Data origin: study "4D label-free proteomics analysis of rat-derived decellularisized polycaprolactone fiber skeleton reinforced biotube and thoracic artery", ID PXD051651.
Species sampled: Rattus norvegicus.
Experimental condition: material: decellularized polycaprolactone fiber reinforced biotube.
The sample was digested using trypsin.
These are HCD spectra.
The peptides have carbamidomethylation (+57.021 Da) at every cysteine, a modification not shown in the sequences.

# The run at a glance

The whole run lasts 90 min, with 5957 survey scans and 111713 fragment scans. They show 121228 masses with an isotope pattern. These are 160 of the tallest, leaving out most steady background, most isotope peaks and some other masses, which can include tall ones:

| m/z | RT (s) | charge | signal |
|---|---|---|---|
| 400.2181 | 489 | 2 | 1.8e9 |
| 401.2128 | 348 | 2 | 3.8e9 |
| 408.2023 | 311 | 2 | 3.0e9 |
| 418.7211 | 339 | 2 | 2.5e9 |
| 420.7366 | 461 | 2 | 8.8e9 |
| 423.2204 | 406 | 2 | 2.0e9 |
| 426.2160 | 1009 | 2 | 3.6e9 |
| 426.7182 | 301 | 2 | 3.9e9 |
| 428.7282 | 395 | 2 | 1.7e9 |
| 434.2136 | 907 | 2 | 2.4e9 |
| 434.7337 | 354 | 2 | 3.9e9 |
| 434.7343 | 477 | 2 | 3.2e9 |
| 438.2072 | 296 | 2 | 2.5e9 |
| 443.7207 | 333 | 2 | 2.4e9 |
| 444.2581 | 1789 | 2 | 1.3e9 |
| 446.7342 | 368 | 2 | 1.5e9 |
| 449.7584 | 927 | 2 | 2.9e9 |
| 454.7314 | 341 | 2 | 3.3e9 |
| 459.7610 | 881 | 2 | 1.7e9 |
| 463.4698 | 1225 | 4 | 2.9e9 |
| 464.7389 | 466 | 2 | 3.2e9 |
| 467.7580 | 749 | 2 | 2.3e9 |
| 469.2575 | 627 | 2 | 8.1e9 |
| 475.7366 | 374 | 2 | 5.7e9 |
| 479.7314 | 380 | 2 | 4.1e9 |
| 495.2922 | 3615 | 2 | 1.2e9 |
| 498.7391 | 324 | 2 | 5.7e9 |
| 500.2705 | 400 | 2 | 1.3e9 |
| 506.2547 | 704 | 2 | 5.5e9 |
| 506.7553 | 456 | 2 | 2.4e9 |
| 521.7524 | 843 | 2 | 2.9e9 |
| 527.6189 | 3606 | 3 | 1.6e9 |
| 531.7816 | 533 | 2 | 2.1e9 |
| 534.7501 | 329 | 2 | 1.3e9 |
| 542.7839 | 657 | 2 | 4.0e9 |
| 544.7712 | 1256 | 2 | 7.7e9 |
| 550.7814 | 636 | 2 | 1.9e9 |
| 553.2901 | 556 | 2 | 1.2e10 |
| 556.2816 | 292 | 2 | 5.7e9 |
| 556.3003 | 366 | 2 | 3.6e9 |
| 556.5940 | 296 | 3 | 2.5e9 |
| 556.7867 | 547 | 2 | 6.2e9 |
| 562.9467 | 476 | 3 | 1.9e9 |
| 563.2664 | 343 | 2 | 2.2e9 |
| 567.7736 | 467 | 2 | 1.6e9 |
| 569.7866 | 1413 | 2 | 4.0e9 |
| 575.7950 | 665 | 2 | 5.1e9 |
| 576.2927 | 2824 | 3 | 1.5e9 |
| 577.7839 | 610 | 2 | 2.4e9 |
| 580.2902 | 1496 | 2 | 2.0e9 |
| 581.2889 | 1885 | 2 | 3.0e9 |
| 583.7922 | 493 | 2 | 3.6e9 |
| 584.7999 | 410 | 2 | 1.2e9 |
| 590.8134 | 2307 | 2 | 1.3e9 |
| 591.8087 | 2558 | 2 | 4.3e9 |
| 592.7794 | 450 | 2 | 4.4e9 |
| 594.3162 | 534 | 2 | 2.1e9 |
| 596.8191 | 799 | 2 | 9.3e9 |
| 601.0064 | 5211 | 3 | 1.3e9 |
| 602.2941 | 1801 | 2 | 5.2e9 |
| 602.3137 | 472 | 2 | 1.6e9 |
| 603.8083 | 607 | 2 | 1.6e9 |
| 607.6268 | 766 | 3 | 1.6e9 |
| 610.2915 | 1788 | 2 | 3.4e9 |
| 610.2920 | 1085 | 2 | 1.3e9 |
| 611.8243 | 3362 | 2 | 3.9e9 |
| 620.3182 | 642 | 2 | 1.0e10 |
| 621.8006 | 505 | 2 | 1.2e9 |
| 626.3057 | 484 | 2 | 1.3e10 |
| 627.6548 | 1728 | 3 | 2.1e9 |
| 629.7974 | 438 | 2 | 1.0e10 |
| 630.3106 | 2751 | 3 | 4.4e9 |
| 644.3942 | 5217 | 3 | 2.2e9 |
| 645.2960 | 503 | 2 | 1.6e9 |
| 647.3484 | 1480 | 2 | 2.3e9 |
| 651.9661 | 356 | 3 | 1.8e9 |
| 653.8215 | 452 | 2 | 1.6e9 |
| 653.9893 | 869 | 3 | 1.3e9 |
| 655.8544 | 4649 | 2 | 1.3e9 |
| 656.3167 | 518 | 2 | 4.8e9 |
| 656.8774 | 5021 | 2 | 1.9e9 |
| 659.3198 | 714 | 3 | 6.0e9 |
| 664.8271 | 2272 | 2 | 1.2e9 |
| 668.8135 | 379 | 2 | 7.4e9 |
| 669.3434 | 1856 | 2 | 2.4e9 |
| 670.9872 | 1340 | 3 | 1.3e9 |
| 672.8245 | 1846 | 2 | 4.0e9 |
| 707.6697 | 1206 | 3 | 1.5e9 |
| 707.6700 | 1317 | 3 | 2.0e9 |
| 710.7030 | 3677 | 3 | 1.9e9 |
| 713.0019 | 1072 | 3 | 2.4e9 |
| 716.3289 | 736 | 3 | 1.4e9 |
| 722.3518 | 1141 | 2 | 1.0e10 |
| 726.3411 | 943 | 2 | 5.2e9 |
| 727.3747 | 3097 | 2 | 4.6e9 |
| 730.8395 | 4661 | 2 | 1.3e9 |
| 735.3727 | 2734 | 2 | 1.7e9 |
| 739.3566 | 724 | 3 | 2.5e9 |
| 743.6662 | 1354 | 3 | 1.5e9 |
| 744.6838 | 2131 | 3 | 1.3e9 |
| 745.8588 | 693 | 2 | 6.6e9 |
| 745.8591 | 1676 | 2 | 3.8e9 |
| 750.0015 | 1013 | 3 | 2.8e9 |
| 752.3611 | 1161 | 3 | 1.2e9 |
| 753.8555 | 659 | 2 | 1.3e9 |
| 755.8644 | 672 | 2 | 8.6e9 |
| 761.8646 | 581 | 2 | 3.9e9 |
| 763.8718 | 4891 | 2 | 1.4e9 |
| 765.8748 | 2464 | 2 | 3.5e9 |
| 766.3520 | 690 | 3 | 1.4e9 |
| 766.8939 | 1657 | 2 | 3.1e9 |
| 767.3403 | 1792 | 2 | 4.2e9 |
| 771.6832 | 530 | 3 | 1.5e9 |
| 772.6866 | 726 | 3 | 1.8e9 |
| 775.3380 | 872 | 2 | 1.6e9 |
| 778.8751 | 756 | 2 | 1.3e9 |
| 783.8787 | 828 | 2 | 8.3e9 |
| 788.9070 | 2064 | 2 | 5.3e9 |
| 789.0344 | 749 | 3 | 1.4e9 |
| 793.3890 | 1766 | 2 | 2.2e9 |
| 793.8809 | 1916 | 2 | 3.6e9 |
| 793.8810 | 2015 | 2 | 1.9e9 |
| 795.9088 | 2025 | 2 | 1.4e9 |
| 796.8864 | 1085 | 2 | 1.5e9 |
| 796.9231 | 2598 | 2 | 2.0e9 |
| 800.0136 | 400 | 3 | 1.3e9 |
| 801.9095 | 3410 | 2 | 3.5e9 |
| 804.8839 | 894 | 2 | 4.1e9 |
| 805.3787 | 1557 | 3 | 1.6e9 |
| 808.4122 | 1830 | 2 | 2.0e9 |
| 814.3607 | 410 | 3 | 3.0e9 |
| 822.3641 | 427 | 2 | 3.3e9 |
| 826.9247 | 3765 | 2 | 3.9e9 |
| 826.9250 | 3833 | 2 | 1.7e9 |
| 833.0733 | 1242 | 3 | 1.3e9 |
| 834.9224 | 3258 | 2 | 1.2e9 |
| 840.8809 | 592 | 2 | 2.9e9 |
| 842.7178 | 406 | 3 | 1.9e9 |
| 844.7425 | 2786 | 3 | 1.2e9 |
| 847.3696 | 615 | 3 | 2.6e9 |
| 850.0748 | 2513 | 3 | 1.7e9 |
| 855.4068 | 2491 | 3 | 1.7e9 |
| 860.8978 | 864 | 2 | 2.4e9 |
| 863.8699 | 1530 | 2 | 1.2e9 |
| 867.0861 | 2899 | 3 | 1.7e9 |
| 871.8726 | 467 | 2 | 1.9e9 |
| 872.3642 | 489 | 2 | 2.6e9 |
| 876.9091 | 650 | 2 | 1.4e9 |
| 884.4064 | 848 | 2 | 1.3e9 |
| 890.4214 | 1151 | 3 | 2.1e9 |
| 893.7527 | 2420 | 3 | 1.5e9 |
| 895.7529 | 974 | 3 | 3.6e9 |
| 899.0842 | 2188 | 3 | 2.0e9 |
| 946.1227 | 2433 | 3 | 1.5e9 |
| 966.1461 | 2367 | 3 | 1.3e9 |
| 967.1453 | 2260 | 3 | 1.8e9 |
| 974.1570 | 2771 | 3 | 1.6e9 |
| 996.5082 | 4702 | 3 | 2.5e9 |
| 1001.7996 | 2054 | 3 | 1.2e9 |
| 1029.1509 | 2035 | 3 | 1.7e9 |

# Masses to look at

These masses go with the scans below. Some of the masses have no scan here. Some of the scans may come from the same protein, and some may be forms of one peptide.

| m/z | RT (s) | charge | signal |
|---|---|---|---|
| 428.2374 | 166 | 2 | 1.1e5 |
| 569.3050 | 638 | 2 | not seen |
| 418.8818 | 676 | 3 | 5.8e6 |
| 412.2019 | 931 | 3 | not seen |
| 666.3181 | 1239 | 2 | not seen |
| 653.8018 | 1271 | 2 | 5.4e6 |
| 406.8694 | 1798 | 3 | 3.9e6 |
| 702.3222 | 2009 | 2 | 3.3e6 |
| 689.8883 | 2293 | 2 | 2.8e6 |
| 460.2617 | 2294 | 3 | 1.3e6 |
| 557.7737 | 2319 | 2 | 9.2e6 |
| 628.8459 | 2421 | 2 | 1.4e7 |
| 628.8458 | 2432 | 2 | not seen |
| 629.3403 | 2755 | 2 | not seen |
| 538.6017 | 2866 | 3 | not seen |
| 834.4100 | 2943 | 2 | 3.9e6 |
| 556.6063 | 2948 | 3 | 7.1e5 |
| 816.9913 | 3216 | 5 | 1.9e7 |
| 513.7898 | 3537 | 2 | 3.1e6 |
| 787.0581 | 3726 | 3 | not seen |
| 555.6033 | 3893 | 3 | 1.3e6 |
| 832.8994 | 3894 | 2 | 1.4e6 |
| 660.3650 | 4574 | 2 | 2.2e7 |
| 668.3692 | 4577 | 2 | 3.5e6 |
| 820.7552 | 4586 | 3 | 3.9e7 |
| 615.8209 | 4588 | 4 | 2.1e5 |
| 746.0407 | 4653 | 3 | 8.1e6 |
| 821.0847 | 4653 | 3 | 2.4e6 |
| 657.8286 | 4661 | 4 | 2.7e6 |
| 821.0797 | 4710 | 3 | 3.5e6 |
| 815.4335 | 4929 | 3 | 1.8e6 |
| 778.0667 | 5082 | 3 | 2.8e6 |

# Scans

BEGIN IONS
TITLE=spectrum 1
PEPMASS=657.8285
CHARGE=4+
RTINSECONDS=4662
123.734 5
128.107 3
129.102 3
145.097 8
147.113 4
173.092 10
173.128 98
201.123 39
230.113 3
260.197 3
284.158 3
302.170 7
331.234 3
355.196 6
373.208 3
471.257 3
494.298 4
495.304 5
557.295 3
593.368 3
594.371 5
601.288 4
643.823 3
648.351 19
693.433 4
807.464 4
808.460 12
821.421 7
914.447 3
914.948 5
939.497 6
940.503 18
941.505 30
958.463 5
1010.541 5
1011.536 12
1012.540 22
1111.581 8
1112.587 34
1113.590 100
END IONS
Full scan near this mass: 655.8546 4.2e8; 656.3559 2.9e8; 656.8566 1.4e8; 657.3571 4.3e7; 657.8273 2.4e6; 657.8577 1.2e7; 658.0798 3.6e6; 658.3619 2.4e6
First choice: TQLEEISGEGSLVFHVENFDHLK
How sure: 90%
Source protein: Collagen alpha-5(VI) chain (Col6a5, A0A0G2JTX7)
Annotated peaks:
147.113,y1 +K
260.197,y2 +L
821.421,y14(2+)
914.447,y16(2+) +GE
230.113,b2 +TQ
601.288,b5 +LEE
129.102,y1-H2O
914.948,y16(2+) iso1

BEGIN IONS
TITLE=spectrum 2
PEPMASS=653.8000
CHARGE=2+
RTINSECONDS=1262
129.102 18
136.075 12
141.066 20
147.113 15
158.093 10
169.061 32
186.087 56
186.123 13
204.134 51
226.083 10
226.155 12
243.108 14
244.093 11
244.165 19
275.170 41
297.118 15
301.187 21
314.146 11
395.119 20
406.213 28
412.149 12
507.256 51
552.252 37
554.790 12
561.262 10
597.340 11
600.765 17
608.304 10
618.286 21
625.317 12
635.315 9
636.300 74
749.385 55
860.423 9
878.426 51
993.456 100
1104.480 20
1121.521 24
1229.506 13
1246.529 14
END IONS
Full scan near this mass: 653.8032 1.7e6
First choice: ANQDELETMAGK
How sure: 99%
Source protein: Collagen alpha-5(VI) chain (Col6a5, A0A0G2JTX7)
Annotated peaks:
147.113,y1 +K
204.134,y2 +G
275.170,y3 +A
406.213,y4 +M
507.256,y5 +T
636.300,y6 +E
749.385,y7 +L
878.426,y8 +E
993.456,y9 +D
1121.521,y10 +Q
561.262,y10(2+)
618.286,y11(2+) +N
186.087,b2 +AN
314.146,b3 +Q
129.102,y1-H2O
186.123,y2-H2O
860.423,y8-H2O
1104.480,y10-NH3
552.252,y10-H2O(2+)
169.061,b2-NH3
297.118,b3-NH3
412.149,b4-NH3
158.093,a2
243.108,NQ internal
244.093,QD internal

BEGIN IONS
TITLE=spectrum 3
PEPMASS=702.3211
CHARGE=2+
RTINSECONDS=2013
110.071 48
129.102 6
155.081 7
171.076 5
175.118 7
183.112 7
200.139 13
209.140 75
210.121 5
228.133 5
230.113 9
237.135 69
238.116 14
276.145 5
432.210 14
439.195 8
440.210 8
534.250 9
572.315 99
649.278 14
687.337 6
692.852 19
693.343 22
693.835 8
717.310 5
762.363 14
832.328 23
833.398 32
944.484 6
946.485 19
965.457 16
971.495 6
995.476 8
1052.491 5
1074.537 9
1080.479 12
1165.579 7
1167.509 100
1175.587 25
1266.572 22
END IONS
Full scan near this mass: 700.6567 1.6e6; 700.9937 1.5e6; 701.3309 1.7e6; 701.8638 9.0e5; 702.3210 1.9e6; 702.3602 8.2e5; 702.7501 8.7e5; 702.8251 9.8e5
First choice: HVSDMFDPSVGGR
How sure: 99%
Source protein: Collagen alpha-5(VI) chain (Col6a5, A0A0G2JTX7)
Annotated peaks:
175.118,y1 +R
572.315,y6
687.337,y7 +D
965.457,y9 +MF
1080.479,y10 +D
1167.509,y11 +S
1266.572,y12 +V
237.135,b2 +HV
439.195,b4 +SD
717.310,b6 +MF
832.328,b7 +D
209.140,a2
110.071,immonium H

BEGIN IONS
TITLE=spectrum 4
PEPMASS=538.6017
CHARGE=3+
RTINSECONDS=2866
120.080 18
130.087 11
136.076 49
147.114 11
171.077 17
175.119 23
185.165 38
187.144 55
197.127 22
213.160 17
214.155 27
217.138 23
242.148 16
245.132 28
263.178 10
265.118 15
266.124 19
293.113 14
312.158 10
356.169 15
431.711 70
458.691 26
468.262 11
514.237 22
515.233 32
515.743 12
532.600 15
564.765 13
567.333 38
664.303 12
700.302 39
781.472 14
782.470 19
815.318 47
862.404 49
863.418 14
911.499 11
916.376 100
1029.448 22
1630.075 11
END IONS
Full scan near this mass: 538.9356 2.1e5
First choice: QLMIVITDGESHDR
How sure: 99%
Source protein: Collagen alpha-5(VI) chain (Col6a5, A0A0G2JTX7)
Annotated peaks:
175.119,y1 +R
514.237,y4 +SHD
700.302,y6 +GE
815.318,y7 +D
916.376,y8 +T
458.691,y8(2+)
1029.448,y9 +I
515.233,y9(2+)
564.765,y10(2+) +V
242.148,b2 +QL
356.169,b3-NH3
468.262,b4-H2O
567.333,b5-H2O
781.472,b7-H2O
214.155,a2
532.600,prec-H2O(3+)
185.165,IV-CO internal
213.160,IV internal
217.138,LM-CO internal
245.132,LM internal

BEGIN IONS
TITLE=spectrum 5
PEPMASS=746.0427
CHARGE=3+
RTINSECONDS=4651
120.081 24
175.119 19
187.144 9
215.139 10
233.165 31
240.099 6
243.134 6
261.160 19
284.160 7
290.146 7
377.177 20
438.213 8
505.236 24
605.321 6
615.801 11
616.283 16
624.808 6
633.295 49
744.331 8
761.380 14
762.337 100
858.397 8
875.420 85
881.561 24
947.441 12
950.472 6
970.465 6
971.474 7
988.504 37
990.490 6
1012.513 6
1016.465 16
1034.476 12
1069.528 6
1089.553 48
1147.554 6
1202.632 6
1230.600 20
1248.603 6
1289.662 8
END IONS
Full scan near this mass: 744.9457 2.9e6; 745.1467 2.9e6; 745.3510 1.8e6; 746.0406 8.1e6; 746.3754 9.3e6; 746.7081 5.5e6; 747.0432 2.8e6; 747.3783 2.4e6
First choice: IFSDGLQGESITLLEQQSDR
How sure: 99%
Source protein: Collagen alpha-5(VI) chain (Col6a5, A0A0G2JTX7)
Annotated peaks:
175.119,y1 +R
290.146,y2 +D
377.177,y3 +S
505.236,y4 +Q
633.295,y5 +Q
762.337,y6 +E
875.420,y7 +L
438.213,y7(2+)
988.504,y8 +L
1089.553,y9 +T
1202.632,y10 +I
1289.662,y11 +S
261.160,b2 +IF
761.380,b7
947.441,b9 +GE
1034.476,b10 +S
1147.554,b11 +I
1248.603,b12 +T
744.331,y6-H2O
858.397,y7-NH3
971.474,y8-NH3
1016.465,b10-H2O
1230.600,b12-H2O
233.165,a2
187.144,IT-CO internal
215.139,IT internal
243.134,LE internal
120.081,immonium F

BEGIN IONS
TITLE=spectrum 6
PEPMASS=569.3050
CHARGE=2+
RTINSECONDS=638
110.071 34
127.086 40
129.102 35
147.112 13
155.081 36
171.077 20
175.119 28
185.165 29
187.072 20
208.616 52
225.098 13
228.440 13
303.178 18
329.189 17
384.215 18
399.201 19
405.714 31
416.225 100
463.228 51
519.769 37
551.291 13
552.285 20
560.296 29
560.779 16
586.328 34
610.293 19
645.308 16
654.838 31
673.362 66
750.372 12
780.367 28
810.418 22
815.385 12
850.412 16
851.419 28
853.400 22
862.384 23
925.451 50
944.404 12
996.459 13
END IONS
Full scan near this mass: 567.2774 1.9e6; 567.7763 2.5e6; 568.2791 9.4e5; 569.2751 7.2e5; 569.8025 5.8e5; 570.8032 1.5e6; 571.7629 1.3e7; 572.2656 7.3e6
First choice: VLDHSGSIGPR
How sure: 99%
Source protein: Collagen alpha-5(VI) chain (Col6a5, A0A0G2JTX7)
Annotated peaks:
175.119,y1 +R
329.189,y3 +GP
586.328,y6 +GSI
673.362,y7 +S
810.418,y8 +H
405.714,y8(2+)
925.451,y9 +D
463.228,y9(2+)
519.769,y10(2+) +L
552.285,b5
185.165,a2
560.296,prec-H2O(2+)
127.086,GP-CO internal
155.081,GP internal
225.098,HS internal
110.071,immonium H

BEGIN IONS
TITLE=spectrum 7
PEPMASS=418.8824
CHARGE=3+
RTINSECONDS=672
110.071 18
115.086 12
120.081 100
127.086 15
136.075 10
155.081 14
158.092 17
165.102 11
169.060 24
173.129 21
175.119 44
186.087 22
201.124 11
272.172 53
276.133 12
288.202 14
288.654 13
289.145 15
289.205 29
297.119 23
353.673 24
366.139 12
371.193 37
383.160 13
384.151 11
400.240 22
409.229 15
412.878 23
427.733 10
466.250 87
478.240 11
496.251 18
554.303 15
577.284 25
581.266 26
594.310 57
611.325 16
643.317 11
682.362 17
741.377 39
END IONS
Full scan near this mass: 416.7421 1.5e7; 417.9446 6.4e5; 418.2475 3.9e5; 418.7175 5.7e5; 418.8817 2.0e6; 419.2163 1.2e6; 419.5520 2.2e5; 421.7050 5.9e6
First choice: QGQSLFQGHPR
How sure: 99%
Source protein: Collagen alpha-5(VI) chain (Col6a5, A0A0G2JTX7)
Annotated peaks:
175.119,y1 +R
272.172,y2 +P
409.229,y3 +H
466.250,y4 +G
594.310,y5 +Q
741.377,y6 +F
371.193,y6(2+)
427.733,y7(2+) +L
186.087,b2 +QG
577.284,y5-NH3
289.145,y5-NH3(2+)
169.060,b2-NH3
297.119,b3-NH3
384.151,b4-NH3
496.251,b5-H2O
643.317,b6-H2O
158.092,a2
412.878,prec-H2O(3+)
173.129,SL-CO internal
201.124,SL internal
276.133,FQ internal
110.071,immonium H
120.081,immonium F

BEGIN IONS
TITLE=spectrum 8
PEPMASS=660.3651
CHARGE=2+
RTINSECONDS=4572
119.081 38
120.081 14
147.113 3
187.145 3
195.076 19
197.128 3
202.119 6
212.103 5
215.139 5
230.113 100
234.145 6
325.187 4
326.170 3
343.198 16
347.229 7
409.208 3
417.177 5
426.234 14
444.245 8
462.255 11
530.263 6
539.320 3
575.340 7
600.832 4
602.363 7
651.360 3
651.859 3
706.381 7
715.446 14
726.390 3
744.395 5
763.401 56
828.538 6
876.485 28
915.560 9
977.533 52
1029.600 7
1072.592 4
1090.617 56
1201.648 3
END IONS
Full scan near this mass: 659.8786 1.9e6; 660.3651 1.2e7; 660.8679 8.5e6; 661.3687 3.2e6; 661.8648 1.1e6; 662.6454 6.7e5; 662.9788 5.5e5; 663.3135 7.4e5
First choice: TQLTIGMIDLSK
How sure: 99%
Source protein: Collagen alpha-5(VI) chain (Col6a5, A0A0G2JTX7)
Annotated peaks:
147.113,y1 +K
234.145,y2 +S
347.229,y3 +L
462.255,y4 +D
575.340,y5 +I
706.381,y6 +M
763.401,y7 +G
876.485,y8 +I
977.533,y9 +T
1090.617,y10 +L
230.113,b2 +TQ
343.198,b3 +L
444.245,b4 +T
1201.648,y11-NH3
600.832,y11-H2O(2+)
212.103,b2-H2O
325.187,b3-H2O
326.170,b3-NH3
426.234,b4-H2O
539.320,b5-H2O
202.119,a2
651.360,prec-H2O(2+)
187.145,LT-CO internal
197.128,LT-H2O internal
215.139,LT internal
417.177,GMID internal
651.859,prec-H2O(2+) iso1

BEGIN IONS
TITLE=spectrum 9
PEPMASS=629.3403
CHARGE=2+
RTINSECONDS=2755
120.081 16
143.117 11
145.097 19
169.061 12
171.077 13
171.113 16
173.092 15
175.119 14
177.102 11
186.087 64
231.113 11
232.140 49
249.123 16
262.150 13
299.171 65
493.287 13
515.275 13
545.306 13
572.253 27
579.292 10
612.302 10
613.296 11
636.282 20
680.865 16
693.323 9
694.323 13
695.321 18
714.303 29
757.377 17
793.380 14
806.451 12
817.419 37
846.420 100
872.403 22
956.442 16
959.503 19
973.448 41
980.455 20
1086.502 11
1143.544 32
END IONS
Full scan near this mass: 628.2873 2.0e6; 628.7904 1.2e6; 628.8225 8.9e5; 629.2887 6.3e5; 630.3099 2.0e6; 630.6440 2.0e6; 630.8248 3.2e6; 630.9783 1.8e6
First choice: GQLLPITGN[Deamidated]SEK
How sure: 50%
Source protein: Collagen alpha-5(VI) chain (Col6a5, A0A0G2JTX7), if the peptide is right
Annotated peaks:
636.282,y6
846.420,y8 +PI
959.503,y9 +L
186.087,b2 +GQ
299.171,b3 +L
169.061,b2-NH3

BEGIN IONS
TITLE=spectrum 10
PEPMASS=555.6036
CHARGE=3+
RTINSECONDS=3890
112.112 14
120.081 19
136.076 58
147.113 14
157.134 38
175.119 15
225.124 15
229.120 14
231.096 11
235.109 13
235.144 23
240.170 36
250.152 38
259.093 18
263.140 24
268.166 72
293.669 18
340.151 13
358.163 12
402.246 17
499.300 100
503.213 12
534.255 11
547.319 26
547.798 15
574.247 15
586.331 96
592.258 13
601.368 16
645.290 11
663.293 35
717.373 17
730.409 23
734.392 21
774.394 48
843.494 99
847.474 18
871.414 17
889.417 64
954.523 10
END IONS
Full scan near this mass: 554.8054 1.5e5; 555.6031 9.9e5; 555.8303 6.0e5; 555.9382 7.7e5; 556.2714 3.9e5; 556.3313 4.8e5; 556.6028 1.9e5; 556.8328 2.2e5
First choice: EEVYAAIDGMSPINR
How sure: 99%
Source protein: Collagen alpha-5(VI) chain (Col6a5, A0A0G2JTX7)
Annotated peaks:
175.119,y1 +R
402.246,y3 +IN
499.300,y4 +P
250.152,y4(2+)
586.331,y5 +S
293.669,y5(2+)
717.373,y6 +M
774.394,y7 +G
889.417,y8 +D
259.093,b2 +EE
358.163,b3 +V
592.258,b5 +YA
663.293,b6 +A
871.414,y8-H2O
340.151,b3-H2O
503.213,b4-H2O
574.247,b5-H2O
645.290,b6-H2O
231.096,a2
229.120,EV internal
235.109,YA internal
235.144,VY-CO internal
263.140,VY internal
136.076,immonium Y

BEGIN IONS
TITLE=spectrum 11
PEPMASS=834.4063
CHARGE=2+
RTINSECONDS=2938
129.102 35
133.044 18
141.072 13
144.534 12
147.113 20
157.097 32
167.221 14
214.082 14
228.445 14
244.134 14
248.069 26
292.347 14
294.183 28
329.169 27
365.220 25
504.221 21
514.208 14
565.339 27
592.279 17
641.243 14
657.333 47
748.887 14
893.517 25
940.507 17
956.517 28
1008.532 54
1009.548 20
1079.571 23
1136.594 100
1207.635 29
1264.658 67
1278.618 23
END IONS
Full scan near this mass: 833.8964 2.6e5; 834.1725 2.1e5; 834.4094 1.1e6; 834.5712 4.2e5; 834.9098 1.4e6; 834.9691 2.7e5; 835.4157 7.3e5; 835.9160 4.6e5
First choice: GVSCGAGADTQVSLAFK
How sure: 99%
Source protein: Collagen alpha-5(VI) chain (Col6a5, A0A0G2JTX7)
Annotated peaks:
147.113,y1 +K
294.183,y2 +F
365.220,y3 +A
565.339,y5 +SL
893.517,y8 +TQV
1008.532,y9 +D
1079.571,y10 +A
1136.594,y11 +G
1207.635,y12 +A
1264.658,y13 +G
157.097,b2 +GV
244.134,b3 +S
514.208,b6-H2O
129.102,a2
248.069,SC internal
133.044,immonium C(cam)

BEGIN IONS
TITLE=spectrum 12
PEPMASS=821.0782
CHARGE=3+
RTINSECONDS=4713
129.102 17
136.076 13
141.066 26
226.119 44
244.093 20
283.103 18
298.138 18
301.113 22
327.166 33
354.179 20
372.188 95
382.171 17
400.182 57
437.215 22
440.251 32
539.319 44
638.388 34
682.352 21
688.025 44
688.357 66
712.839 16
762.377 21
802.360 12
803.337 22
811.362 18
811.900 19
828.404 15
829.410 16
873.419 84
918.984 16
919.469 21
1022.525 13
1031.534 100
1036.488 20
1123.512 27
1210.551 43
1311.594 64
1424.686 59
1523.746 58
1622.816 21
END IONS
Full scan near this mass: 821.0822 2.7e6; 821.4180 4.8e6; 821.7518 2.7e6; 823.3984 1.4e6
First choice: GN[Deamidated]AGVPQTLVVITSSYPHYDVSR
How sure: 90%
Source protein: Collagen alpha-5(VI) chain (Col6a5, A0A0G2JTX7)
Annotated peaks:
873.419,y7
437.215,y7(2+)
1036.488,y8 +Y
1123.512,y9 +S
1210.551,y10 +S
1311.594,y11 +T
1424.686,y12 +I
712.839,y12(2+)
1523.746,y13 +V
762.377,y13(2+)
1622.816,y14 +V
811.900,y14(2+)
918.984,y16(2+) +TL
1031.534,y18(2+) +PQ
244.093,b3 +GN[Deamidated]A
301.113,b4 +G
400.182,b5 +V
1022.525,y18-H2O(2+)
283.103,b4-H2O
382.171,b5-H2O
372.188,a5
226.119,PQ internal
327.166,PQT internal
440.251,PQTL internal
539.319,PQTLV internal
638.388,PQTLVV internal
136.076,immonium Y

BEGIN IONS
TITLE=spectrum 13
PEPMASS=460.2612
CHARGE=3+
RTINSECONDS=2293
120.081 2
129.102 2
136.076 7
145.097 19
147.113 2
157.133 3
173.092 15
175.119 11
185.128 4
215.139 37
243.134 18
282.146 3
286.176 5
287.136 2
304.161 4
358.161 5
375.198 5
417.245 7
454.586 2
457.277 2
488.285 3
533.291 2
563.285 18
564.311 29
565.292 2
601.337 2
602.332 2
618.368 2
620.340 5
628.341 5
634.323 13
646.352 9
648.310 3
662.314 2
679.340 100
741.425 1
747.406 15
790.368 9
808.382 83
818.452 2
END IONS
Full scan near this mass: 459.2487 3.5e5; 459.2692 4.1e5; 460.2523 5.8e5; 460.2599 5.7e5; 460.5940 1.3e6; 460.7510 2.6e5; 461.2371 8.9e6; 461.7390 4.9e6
First choice: KLSQYLGTIAER
How sure: 90%
Source protein: Collagen alpha-5(VI) chain (Col6a5, A0A0G2JTX7)
Annotated peaks:
175.119,y1 +R
304.161,y2 +E
375.198,y3 +A
488.285,y4 +I
646.352,y6 +GT
457.277,b4
620.340,b5 +Y
287.136,y2-NH3
628.341,y6-H2O
741.425,y7-H2O
602.332,b5-H2O
454.586,prec-NH3(3+)
136.076,immonium Y
Further peaks fit a co-eluting peptide: IEDFLER/2 at m/z 461.24, with b2 243.134, b3 358.161, y3 417.245, y4 564.311, y5 679.340, y6 808.382

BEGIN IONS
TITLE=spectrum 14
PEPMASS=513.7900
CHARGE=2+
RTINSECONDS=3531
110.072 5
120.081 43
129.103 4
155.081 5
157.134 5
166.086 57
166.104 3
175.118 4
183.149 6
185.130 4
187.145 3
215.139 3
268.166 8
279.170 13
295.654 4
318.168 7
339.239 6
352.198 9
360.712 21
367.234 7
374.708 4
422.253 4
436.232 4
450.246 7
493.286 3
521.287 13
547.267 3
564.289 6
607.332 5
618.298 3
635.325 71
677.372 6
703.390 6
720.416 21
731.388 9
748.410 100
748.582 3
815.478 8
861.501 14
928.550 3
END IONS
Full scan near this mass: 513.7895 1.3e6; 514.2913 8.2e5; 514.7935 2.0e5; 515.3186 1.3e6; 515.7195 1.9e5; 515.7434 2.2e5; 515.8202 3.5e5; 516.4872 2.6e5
First choice: ALQHANILF
How sure: 99%
Source protein: Collagen alpha-5(VI) chain (Col6a5, A0A0G2JTX7)
Annotated peaks:
166.086,y1 +F
279.170,y2 +L
185.130,b2 +AL
450.246,b4 +QH
521.287,b5 +A
635.325,b6 +N
318.168,b6(2+)
748.410,b7 +I
374.708,b7(2+)
861.501,b8 +L
618.298,b6-NH3
731.388,b7-NH3
157.134,a2
422.253,a4
493.286,a5
607.332,a6
720.416,a7
436.232,HANI internal
110.072,immonium H
120.081,immonium F

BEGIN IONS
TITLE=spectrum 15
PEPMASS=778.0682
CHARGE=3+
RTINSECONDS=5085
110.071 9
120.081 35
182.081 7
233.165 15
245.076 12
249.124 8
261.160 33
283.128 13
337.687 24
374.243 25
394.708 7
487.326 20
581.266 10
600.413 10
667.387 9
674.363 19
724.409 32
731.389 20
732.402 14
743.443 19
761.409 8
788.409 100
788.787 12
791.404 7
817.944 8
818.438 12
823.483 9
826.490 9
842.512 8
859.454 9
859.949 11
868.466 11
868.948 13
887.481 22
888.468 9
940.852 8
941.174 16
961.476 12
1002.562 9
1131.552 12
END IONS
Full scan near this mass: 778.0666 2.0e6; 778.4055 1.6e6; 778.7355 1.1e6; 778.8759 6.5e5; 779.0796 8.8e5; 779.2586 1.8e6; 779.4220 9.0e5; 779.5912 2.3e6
First choice: FLILLTDGEAQDEVGGPAM[Oxidation]ALR
How sure: 90%
Source protein: Collagen alpha-5(VI) chain (Col6a5, A0A0G2JTX7)
Annotated peaks:
674.363,y6
337.687,y6(2+)
731.389,y7 +G
788.409,y8 +G
394.708,y8(2+)
887.481,y9 +V
1131.552,y11 +DE
261.160,b2 +FL
374.243,b3 +I
487.326,b4 +L
600.413,b5 +L
1002.562,b9
667.387,y7-CH4SO
724.409,y8-CH4SO
823.483,y9-CH4SO
233.165,a2
245.076,DE internal
120.081,immonium F

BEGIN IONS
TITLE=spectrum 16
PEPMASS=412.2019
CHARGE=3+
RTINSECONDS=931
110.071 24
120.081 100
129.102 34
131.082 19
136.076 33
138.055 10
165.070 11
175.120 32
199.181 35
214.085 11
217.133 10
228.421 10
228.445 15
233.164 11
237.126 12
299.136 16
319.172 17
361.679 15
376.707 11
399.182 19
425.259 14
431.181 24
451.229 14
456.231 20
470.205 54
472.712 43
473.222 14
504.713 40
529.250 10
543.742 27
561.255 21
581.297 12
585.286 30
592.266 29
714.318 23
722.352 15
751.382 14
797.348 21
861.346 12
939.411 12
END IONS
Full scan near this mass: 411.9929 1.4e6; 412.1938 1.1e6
First choice: ILFM[Oxidation]EEHGSR
How sure: 99%
Source protein: Collagen alpha-5(VI) chain (Col6a5, A0A0G2JTX7)
Annotated peaks:
175.120,y1 +R
319.172,y3 +GS
456.231,y4 +H
714.318,y6 +EE
861.346,y7 +M[Oxidation]
431.181,y7(2+)
504.713,y8(2+) +F
561.255,y9(2+) +L
797.348,y7-CH4SO
399.182,y7-CH4SO(2+)
472.712,y8-CH4SO(2+)
199.181,a2
110.071,immonium H
120.081,immonium F

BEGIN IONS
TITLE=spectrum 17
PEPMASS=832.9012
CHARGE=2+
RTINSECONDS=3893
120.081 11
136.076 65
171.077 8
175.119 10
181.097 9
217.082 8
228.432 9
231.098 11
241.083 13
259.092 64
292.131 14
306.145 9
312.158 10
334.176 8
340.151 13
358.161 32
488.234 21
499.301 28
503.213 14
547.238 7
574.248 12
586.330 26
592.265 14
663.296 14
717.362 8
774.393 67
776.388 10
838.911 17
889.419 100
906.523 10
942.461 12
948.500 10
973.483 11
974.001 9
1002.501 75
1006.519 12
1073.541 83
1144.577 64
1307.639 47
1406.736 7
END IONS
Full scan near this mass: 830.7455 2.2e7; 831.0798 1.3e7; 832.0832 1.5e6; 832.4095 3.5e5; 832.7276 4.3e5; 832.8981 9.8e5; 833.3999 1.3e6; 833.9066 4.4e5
Same neutral mass as scan 10, at another charge and at about the same time. The peaks in common include scan 10's b3, b5, b6, y1, y4, y5, y7 and y8.
First choice: EEVYAAIDGMSPINR
How sure: 99%
Source protein: Collagen alpha-5(VI) chain (Col6a5, A0A0G2JTX7)
Annotated peaks:
175.119,y1 +R
499.301,y4 +PIN
586.330,y5 +S
774.393,y7 +GM
889.419,y8 +D
1002.501,y9 +I
1073.541,y10 +A
1144.577,y11 +A
1307.639,y12 +Y
259.092,b2 +EE
358.161,b3 +V
592.265,b5 +YA
663.296,b6 +A
776.388,b7 +I
241.083,b2-H2O
340.151,b3-H2O
503.213,b4-H2O
574.248,b5-H2O
231.098,a2
306.145,YAA internal
334.176,VYA internal
136.076,immonium Y

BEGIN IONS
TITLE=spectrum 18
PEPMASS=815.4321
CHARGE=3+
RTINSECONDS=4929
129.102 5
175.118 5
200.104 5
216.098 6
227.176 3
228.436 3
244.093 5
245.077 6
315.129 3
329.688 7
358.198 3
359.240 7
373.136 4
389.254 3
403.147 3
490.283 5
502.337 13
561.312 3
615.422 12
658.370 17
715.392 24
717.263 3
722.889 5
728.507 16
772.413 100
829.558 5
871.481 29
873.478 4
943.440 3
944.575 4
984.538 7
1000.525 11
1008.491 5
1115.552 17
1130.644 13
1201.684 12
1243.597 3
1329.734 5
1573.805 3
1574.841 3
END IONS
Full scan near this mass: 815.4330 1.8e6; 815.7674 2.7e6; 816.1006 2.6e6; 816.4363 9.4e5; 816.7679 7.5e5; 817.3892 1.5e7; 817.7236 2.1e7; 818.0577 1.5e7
First choice: KFLILLTDGEAQDEVGGPAMALR
How sure: 99%
Source protein: Collagen alpha-5(VI) chain (Col6a5, A0A0G2JTX7)
Annotated peaks:
175.118,y1 +R
359.240,y3 +AL
490.283,y4 +M
561.312,y5 +A
658.370,y6 +P
329.688,y6(2+)
715.392,y7 +G
358.198,y7(2+)
772.413,y8 +G
871.481,y9 +V
1000.525,y10 +E
1115.552,y11 +D
1243.597,y12 +Q
389.254,b3 +KFL
502.337,b4 +I
615.422,b5 +L
728.507,b6 +L
829.558,b7 +T
944.575,b8 +D
1130.644,b10 +GE
1201.684,b11 +A
1329.734,b12 +Q
722.889,b13(2+) +D
1573.805,b14 +E
200.104,AQ internal
216.098,QD-CO internal
227.176,LI internal
244.093,QD internal
245.077,DE internal
315.129,AQD internal
373.136,QDE internal
403.147,TDGE internal

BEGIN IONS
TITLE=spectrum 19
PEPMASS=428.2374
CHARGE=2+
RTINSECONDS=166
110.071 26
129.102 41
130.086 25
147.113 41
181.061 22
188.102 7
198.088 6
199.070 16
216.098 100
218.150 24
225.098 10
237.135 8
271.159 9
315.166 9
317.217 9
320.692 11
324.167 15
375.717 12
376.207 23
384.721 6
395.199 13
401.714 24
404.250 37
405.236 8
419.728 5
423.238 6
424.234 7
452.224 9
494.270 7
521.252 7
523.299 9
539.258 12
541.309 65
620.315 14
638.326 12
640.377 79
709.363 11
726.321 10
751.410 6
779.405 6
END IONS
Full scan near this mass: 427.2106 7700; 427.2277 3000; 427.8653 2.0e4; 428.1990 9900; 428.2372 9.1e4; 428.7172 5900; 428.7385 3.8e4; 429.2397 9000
First choice: SQVHSVAK
How sure: 99%
Source protein: Collagen alpha-5(VI) chain (Col6a5, A0A0G2JTX7)
Annotated peaks:
147.113,y1 +K
218.150,y2 +A
317.217,y3 +V
404.250,y4 +S
541.309,y5 +H
271.159,y5(2+)
640.377,y6 +V
320.692,y6(2+)
384.721,y7(2+) +Q
216.098,b2 +SQ
315.166,b3 +V
452.224,b4 +H
539.258,b5 +S
638.326,b6 +V
709.363,b7 +A
129.102,y1-H2O
130.086,y1-NH3
523.299,y5-H2O
751.410,y7-NH3
375.717,y7-H2O(2+)
376.207,y7-NH3(2+)
198.088,b2-H2O
199.070,b2-NH3
620.315,b6-H2O
188.102,a2
419.728,prec-NH3(2+)
225.098,HS internal
237.135,VH internal
324.167,VHS internal
423.238,VHSV internal
110.071,immonium H

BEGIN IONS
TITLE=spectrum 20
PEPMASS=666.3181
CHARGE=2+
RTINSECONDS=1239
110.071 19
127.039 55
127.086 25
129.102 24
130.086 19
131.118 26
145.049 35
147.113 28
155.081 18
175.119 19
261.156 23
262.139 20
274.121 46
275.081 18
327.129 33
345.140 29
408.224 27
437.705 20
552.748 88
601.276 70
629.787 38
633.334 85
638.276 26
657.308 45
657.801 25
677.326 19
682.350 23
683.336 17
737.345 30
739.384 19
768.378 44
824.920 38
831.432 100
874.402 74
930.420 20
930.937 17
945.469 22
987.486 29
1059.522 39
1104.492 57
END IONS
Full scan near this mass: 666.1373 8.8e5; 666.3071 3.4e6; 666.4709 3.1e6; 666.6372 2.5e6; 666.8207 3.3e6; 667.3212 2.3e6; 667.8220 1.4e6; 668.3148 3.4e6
First choice: ENTIHVDNFDK
How sure: 99%
Source protein: Collagen alpha-5(VI) chain (Col6a5, A0A0G2JTX7)
Annotated peaks:
147.113,y1 +K
262.139,y2 +D
638.276,y5 +DNF
737.345,y6 +V
874.402,y7 +H
437.705,y7(2+)
987.486,y8 +I
345.140,b3 +ENT
129.102,y1-H2O
130.086,y1-NH3
327.129,b3-H2O
677.326,b6-NH3
657.308,prec-H2O(2+)
657.801,prec-NH3(2+)
110.071,immonium H

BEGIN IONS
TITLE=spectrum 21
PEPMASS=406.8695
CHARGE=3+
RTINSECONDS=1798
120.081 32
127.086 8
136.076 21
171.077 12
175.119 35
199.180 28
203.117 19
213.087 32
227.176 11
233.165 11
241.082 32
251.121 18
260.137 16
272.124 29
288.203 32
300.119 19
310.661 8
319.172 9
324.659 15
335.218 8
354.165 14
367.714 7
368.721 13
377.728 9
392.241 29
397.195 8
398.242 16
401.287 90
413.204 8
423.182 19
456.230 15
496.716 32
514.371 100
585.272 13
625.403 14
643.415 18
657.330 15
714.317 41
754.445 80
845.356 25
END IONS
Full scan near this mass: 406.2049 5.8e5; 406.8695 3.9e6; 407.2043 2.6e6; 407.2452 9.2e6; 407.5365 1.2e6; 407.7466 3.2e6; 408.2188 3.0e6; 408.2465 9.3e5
Relative to scan 16, the neutral mass is about 16.00 Da lighter. Recurring here: that scan's y1, y3, y4 and y6. Moved by the same mass, divided by the ion's charge: that scan's y7 to 845.356, y7(2+) to 423.182, y8(2+) to 496.716.
First choice: ILFMEEHGSR
How sure: 99%
Source protein: Collagen alpha-5(VI) chain (Col6a5, A0A0G2JTX7)
Annotated peaks:
175.119,y1 +R
319.172,y3 +GS
456.230,y4 +H
585.272,y5 +E
714.317,y6 +E
845.356,y7 +M
423.182,y7(2+)
496.716,y8(2+) +F
227.176,b2 +IL
199.180,a2
120.081,immonium F

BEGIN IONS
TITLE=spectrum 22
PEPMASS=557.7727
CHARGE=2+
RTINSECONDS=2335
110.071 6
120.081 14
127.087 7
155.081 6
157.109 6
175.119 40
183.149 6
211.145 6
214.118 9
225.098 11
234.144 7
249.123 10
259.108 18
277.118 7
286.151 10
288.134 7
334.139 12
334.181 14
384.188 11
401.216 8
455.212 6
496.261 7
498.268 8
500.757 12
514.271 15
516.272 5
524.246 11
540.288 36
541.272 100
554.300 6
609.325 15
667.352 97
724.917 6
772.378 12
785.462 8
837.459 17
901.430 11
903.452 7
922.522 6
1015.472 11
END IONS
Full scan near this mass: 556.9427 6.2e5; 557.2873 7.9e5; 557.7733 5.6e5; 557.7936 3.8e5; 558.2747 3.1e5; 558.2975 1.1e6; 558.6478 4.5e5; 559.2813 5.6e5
First choice: VNEYFDISK
How sure: 85%
Source protein: Collagen alpha-5(VI) chain (Col6a5, A0A0G2JTX7)
Annotated peaks:
234.144,y2 +SK
609.325,y5 +FDI
901.430,y7 +EY
1015.472,y8 +N
214.118,b2 +VN
120.081,immonium F

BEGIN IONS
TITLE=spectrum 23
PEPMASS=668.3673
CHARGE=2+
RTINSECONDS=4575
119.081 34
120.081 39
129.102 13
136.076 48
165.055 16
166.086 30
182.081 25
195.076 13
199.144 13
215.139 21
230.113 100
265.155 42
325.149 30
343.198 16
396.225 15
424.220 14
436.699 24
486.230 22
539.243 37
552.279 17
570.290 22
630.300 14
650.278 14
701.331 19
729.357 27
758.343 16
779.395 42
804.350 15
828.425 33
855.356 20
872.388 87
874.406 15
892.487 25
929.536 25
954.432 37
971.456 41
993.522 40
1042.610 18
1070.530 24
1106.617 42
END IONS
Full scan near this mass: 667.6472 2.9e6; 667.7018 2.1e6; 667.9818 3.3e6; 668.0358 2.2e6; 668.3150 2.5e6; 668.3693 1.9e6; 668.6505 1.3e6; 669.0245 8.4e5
Relative to scan 8, the neutral mass is about 16.00 Da heavier. Shared peaks include that scan's b2 and b3. Moved by the same mass: that scan's y7 to 779.395, y8 to 892.487, y9 to 993.522, y10 to 1106.617.
First choice: TQLTIGM[Oxidation]IDLSK
How sure: 90%
Source protein: Collagen alpha-5(VI) chain (Col6a5, A0A0G2JTX7)
Annotated peaks:
779.395,y7
892.487,y8 +I
993.522,y9 +T
1106.617,y10 +L
230.113,b2 +TQ
343.198,b3 +L
129.102,y1-H2O
929.536,y9-CH4SO
1042.610,y10-CH4SO

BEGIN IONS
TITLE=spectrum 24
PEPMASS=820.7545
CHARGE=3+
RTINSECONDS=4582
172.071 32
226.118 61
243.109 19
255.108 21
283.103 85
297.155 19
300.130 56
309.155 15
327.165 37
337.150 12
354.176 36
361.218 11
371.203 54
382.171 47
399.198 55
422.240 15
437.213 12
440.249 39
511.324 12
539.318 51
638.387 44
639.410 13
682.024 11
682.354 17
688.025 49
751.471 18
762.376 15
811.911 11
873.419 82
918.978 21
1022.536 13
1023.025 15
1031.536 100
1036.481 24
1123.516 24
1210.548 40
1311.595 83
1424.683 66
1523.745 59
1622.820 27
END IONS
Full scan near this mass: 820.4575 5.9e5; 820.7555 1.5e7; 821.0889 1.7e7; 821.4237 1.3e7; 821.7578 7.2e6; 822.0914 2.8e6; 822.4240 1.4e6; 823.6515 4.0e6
Against scan 12, this peptide measures about 0.97 Da lighter. Recurring here: scan 12's y11, y12, y13, y13(2+), y14, y14(2+), y16(2+) and y18(2+).
First choice: GNAGVPQTLVVITSSYPHYDVSR
How sure: 99%
Source protein: Collagen alpha-5(VI) chain (Col6a5, A0A0G2JTX7)
Annotated peaks:
361.218,y3 +VSR
873.419,y7
437.213,y7(2+)
1036.481,y8 +Y
1123.516,y9 +S
1210.548,y10 +S
1311.595,y11 +T
1424.683,y12 +I
1523.745,y13 +V
762.376,y13(2+)
1622.820,y14 +V
811.911,y14(2+)
918.978,y16(2+) +TL
1031.536,y18(2+) +PQ
172.071,b2 +GN
243.109,b3 +A
300.130,b4 +G
399.198,b5 +V
1022.536,y18-H2O(2+)
1023.025,y18-NH3(2+)
283.103,b4-NH3
382.171,b5-NH3
371.203,a5
226.118,PQ internal
309.155,PQT-H2O internal
327.165,PQT internal
440.249,PQTL internal
539.318,PQTLV internal
638.387,PQTLVV internal

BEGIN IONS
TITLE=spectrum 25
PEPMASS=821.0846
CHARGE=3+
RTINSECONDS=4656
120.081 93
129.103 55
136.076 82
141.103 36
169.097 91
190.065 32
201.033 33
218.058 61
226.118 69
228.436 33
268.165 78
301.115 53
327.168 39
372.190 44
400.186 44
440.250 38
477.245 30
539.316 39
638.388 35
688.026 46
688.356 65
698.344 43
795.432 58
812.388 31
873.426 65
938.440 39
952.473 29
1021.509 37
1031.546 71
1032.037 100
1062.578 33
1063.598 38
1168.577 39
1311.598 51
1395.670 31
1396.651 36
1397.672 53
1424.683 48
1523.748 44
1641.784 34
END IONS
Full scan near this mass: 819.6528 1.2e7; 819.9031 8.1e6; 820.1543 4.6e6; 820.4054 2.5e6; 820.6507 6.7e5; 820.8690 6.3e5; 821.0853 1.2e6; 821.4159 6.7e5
Same precursor as scan 12. The peaks in common include scan 12's b4, b5, y7, y11, y12, y13 and y18(2+).
First choice: GN[Deamidated]AGVPQTLVVITSSYPHYDVSR
How sure: 85%
Source protein: Collagen alpha-5(VI) chain (Col6a5, A0A0G2JTX7)
Annotated peaks:
873.426,y7
1311.598,y11
1424.683,y12 +I
1523.748,y13 +V
1031.546,y18(2+)
301.115,b4
400.186,b5 +V
372.190,a5
327.168,PQT internal
440.250,PQTL internal
539.316,PQTLV internal
638.388,PQTLVV internal
136.076,immonium Y

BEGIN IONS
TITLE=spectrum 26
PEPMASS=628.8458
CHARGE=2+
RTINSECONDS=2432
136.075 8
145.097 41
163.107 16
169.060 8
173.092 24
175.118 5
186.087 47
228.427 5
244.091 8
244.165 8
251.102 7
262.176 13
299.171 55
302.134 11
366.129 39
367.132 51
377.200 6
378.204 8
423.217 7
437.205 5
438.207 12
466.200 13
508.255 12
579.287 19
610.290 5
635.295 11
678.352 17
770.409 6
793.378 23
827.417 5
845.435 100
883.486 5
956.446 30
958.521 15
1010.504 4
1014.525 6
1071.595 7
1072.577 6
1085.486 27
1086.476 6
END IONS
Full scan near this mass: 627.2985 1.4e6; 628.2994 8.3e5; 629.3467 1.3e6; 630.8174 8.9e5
First choice: GQLLPITGNSEK
How sure: 90%
Source protein: Collagen alpha-5(VI) chain (Col6a5, A0A0G2JTX7)
Annotated peaks:
635.295,y6
845.435,y8 +PI
423.217,y8(2+)
958.521,y9 +L
1071.595,y10 +L
186.087,b2 +GQ
299.171,b3 +L
827.417,y8-H2O
169.060,b2-NH3
Further peaks fit a co-eluting peptide: TAEYDVAFGER/2 at m/z 629.29, with b2 173.092, y1 175.118, b3 302.134, y5 579.287, y6 678.352, y7 793.378, y8 956.446, y9 1085.486

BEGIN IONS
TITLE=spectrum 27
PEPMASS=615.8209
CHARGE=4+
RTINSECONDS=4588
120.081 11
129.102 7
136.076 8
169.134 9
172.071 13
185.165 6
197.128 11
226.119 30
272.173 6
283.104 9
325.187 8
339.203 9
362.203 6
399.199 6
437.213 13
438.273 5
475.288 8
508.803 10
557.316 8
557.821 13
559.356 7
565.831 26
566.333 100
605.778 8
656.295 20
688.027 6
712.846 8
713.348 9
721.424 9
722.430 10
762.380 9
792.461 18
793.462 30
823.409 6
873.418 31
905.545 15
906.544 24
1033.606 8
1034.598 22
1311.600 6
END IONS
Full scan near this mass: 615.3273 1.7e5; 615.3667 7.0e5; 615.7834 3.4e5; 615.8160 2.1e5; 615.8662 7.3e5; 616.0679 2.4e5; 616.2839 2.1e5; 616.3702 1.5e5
The same neutral mass as scan 24, at another charge and at about the same time. The peaks in common include that scan's b2, b5, y7, y7(2+), y11 and y13(2+).
First choice: GNAGVPQTLVVITSSYPHYDVSR
How sure: 90%
Source protein: Collagen alpha-5(VI) chain (Col6a5, A0A0G2JTX7)
Annotated peaks:
873.418,y7
437.213,y7(2+)
605.778,y10(2+) +SSY
1311.600,y11 +T
656.295,y11(2+)
712.846,y12(2+) +I
762.380,y13(2+) +V
688.027,y18(3+)
172.071,b2 +GN
399.199,b5 +AGV
283.104,b4-NH3
136.076,immonium Y
713.348,y12(2+) iso1
Further peaks fit a co-eluting peptide: VPQIAFVITGGK/2 at m/z 615.37, with b2 197.128, b3 325.187, y4 362.203, b4 438.273, y5 475.288, y7 721.424, y8 792.461, y9 905.545, y10 1033.606

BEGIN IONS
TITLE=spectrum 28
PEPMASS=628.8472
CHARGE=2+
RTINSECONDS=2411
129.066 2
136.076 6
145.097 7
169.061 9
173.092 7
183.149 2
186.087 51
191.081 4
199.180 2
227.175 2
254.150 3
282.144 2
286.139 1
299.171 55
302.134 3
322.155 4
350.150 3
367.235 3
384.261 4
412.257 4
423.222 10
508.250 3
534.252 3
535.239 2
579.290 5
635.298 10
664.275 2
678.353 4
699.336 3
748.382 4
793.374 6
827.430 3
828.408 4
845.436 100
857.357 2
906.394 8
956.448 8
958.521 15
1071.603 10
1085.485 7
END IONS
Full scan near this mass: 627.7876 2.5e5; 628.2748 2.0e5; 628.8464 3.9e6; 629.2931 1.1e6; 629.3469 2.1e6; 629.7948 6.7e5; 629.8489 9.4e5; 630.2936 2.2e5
The same precursor as scan 26 and at about the same time. The peaks in common include that scan's b2, b3, y6, y8, y8(2+), y9 and y10.
First choice: GQLLPITGNSEK
How sure: 99%
Source protein: Collagen alpha-5(VI) chain (Col6a5, A0A0G2JTX7)
Annotated peaks:
534.252,y5
635.298,y6 +T
748.382,y7 +I
845.436,y8 +P
423.222,y8(2+)
958.521,y9 +L
1071.603,y10 +L
186.087,b2 +GQ
299.171,b3 +L
412.257,b4 +L
827.430,y8-H2O
828.408,y8-NH3
169.061,b2-NH3
282.144,b3-NH3
384.261,a4
199.180,LL-CO internal
227.175,LL internal
Further peaks fit a co-eluting peptide: TAEYDVAFGER/2 at m/z 629.29, with b2 173.092, b3 302.134, y4 508.250, y5 579.290, y6 678.353, y8 956.448, y9 1085.485

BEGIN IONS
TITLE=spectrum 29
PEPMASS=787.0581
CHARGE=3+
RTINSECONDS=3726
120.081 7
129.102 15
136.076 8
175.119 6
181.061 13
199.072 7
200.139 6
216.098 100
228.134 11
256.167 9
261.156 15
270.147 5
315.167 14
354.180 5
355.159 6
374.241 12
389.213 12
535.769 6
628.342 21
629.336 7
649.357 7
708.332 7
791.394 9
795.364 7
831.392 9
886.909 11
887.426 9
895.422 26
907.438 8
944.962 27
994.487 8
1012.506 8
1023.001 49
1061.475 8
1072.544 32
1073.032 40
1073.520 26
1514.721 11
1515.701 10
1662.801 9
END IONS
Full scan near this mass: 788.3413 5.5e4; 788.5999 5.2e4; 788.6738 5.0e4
First choice: SQVGVVQFSDYNKEEFQLNK
How sure: 99%
Source protein: Collagen alpha-5(VI) chain (Col6a5, A0A0G2JTX7)
Annotated peaks:
261.156,y2 +NK
374.241,y3 +L
649.357,y5 +FQ
907.438,y7 +EE
1514.721,y12
831.392,y13(2+) +F
895.422,y14(2+) +Q
944.962,y15(2+) +V
994.487,y16(2+) +V
1023.001,y17(2+) +G
1072.544,y18(2+) +V
216.098,b2 +SQ
315.167,b3 +V
791.394,b14(2+)
129.102,y1-H2O
886.909,y14-NH3(2+)
199.072,b2-NH3
354.180,b4-H2O
355.159,b4-NH3
200.139,QV-CO internal
228.134,QV internal
256.167,VGV internal
120.081,immonium F
136.076,immonium Y

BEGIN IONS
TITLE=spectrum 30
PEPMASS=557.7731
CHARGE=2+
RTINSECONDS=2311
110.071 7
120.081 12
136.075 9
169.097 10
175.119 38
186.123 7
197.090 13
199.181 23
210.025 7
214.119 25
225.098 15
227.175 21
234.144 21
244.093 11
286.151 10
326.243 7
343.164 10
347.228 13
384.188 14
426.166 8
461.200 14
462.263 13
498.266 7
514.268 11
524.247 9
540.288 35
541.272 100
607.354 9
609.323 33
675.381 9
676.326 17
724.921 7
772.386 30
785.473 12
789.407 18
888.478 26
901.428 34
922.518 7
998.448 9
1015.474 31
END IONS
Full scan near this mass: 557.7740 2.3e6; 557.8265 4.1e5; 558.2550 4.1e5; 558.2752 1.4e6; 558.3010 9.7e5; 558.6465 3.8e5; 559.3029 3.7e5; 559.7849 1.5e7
Same precursor as scan 22 and at about the same time. Shared peaks include scan 22's b2, y2, y5, y7 and y8.
First choice: VNEYFDISK
How sure: 99%
Source protein: Collagen alpha-5(VI) chain (Col6a5, A0A0G2JTX7)
Annotated peaks:
234.144,y2 +SK
347.228,y3 +I
609.323,y5 +FD
772.386,y6 +Y
901.428,y7 +E
1015.474,y8 +N
214.119,b2 +VN
343.164,b3 +E
998.448,y8-NH3
197.090,b2-NH3
186.123,a2
426.166,YFD internal
120.081,immonium F
136.075,immonium Y

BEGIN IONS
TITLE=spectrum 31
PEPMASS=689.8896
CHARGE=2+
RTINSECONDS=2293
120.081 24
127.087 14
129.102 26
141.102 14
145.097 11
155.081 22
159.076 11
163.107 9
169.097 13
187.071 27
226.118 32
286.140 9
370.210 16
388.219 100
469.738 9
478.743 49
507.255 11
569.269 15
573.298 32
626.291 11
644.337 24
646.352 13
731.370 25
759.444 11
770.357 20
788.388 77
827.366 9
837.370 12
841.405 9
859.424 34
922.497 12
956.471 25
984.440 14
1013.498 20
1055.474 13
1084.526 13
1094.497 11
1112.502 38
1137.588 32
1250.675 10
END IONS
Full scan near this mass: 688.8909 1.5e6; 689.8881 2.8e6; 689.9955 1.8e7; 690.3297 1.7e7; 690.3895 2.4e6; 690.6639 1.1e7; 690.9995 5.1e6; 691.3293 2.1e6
First choice: KLSQYLGTIAER
How sure: 90%
Source protein: Collagen alpha-5(VI) chain (Col6a5, A0A0G2JTX7)
Annotated peaks:
646.352,y6
922.497,y8 +YL
1137.588,y10 +SQ
1250.675,y11 +L

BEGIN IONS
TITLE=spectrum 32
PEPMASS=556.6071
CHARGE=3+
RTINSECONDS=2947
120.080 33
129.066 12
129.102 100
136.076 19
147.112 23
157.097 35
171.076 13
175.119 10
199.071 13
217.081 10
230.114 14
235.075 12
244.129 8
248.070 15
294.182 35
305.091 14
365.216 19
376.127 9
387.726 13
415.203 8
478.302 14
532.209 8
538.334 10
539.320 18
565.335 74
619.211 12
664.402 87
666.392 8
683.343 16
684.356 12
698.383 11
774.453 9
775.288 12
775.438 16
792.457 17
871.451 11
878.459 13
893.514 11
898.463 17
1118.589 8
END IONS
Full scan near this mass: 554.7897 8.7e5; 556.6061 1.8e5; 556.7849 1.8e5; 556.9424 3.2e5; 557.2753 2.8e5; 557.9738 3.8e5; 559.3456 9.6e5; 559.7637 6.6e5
The same neutral mass as scan 11, in a different charge state and at about the same time. The peaks in common include that scan's b2, b3, y1, y2, y3, y5 and y8.
First choice: GVSCGAGADTQVSLAFK
How sure: 99%
Source protein: Collagen alpha-5(VI) chain (Col6a5, A0A0G2JTX7)
Annotated peaks:
147.112,y1 +K
294.182,y2 +F
365.216,y3 +A
478.302,y4 +L
565.335,y5 +S
664.402,y6 +V
792.457,y7 +Q
893.514,y8 +T
157.097,b2 +GV
244.129,b3 +S
532.209,b6 +CGA
774.453,y7-H2O
775.438,y7-NH3
387.726,y7-H2O(2+)
1118.589,y11-H2O
129.102,a2
129.066,GA internal
199.071,DT-H2O internal
217.081,DT internal
230.114,TQ internal
248.070,SC internal
305.091,SCG internal
376.127,SCGA internal
120.080,immonium F

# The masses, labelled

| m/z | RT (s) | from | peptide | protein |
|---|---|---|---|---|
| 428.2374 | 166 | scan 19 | SQVHSVAK | Col6a5 |
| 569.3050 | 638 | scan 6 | VLDHSGSIGPR | Col6a5 |
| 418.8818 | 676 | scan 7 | QGQSLFQGHPR | Col6a5 |
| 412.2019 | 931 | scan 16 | ILFM[Oxidation]EEHGSR | Col6a5 |
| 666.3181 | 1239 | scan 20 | ENTIHVDNFDK | Col6a5 |
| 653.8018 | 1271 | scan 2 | ANQDELETMAGK | Col6a5 |
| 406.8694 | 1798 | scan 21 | ILFMEEHGSR | Col6a5 |
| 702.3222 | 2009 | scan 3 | HVSDMFDPSVGGR | Col6a5 |
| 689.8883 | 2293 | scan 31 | KLSQYLGTIAER | Col6a5 |
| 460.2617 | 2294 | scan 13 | KLSQYLGTIAER | Col6a5 |
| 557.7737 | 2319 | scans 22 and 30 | VNEYFDISK | Col6a5 |
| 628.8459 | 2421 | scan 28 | GQLLPITGNSEK | Col6a5 |
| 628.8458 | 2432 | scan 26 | GQLLPITGNSEK | Col6a5 |
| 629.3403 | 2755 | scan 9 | GQLLPITGN[Deamidated]SEK (uncertain) | Col6a5, if the peptide is right |
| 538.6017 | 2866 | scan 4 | QLMIVITDGESHDR | Col6a5 |
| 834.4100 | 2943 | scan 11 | GVSCGAGADTQVSLAFK | Col6a5 |
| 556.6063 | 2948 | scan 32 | GVSCGAGADTQVSLAFK | Col6a5 |
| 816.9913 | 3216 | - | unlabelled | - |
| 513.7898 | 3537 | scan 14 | ALQHANILF | Col6a5 |
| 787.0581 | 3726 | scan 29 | SQVGVVQFSDYNKEEFQLNK | Col6a5 |
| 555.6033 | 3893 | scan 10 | EEVYAAIDGMSPINR | Col6a5 |
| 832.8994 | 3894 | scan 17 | EEVYAAIDGMSPINR | Col6a5 |
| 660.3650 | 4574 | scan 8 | TQLTIGMIDLSK | Col6a5 |
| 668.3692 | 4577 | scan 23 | TQLTIGM[Oxidation]IDLSK | Col6a5 |
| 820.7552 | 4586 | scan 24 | GNAGVPQTLVVITSSYPHYDVSR | Col6a5 |
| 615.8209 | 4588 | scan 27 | GNAGVPQTLVVITSSYPHYDVSR | Col6a5 |
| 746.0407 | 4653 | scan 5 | IFSDGLQGESITLLEQQSDR | Col6a5 |
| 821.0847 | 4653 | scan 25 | GN[Deamidated]AGVPQTLVVITSSYPHYDVSR | Col6a5 |
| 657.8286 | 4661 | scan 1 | TQLEEISGEGSLVFHVENFDHLK | Col6a5 |
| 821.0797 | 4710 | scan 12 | GN[Deamidated]AGVPQTLVVITSSYPHYDVSR | Col6a5 |
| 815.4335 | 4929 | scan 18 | KFLILLTDGEAQDEVGGPAMALR | Col6a5 |
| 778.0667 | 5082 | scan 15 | FLILLTDGEAQDEVGGPAM[Oxidation]ALR | Col6a5 |

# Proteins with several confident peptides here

- Scans 1, 2, 3, 4, 5, 6, 7, 8, 10, 11, 12, 13, 14, 15, 16, 17, 18, 19, 20, 21, 22, 23, 24, 25, 26, 27, 28, 29, 30, 31 and 32: 21 peptides of Collagen alpha-5(VI) chain (Col6a5, A0A0G2JTX7). These scans cover residues 691-710, 715-729, 740-748, 756-778, 795-817, 844-854, 922-937, 944-957, 982-993, 995-1005, 1096-1103, 1116-1151, 1174-1185, 1232-1242, 1259-1275, 1333-1352 and 1387-1410 of its 2635 residues. Scan 9 may belong here too.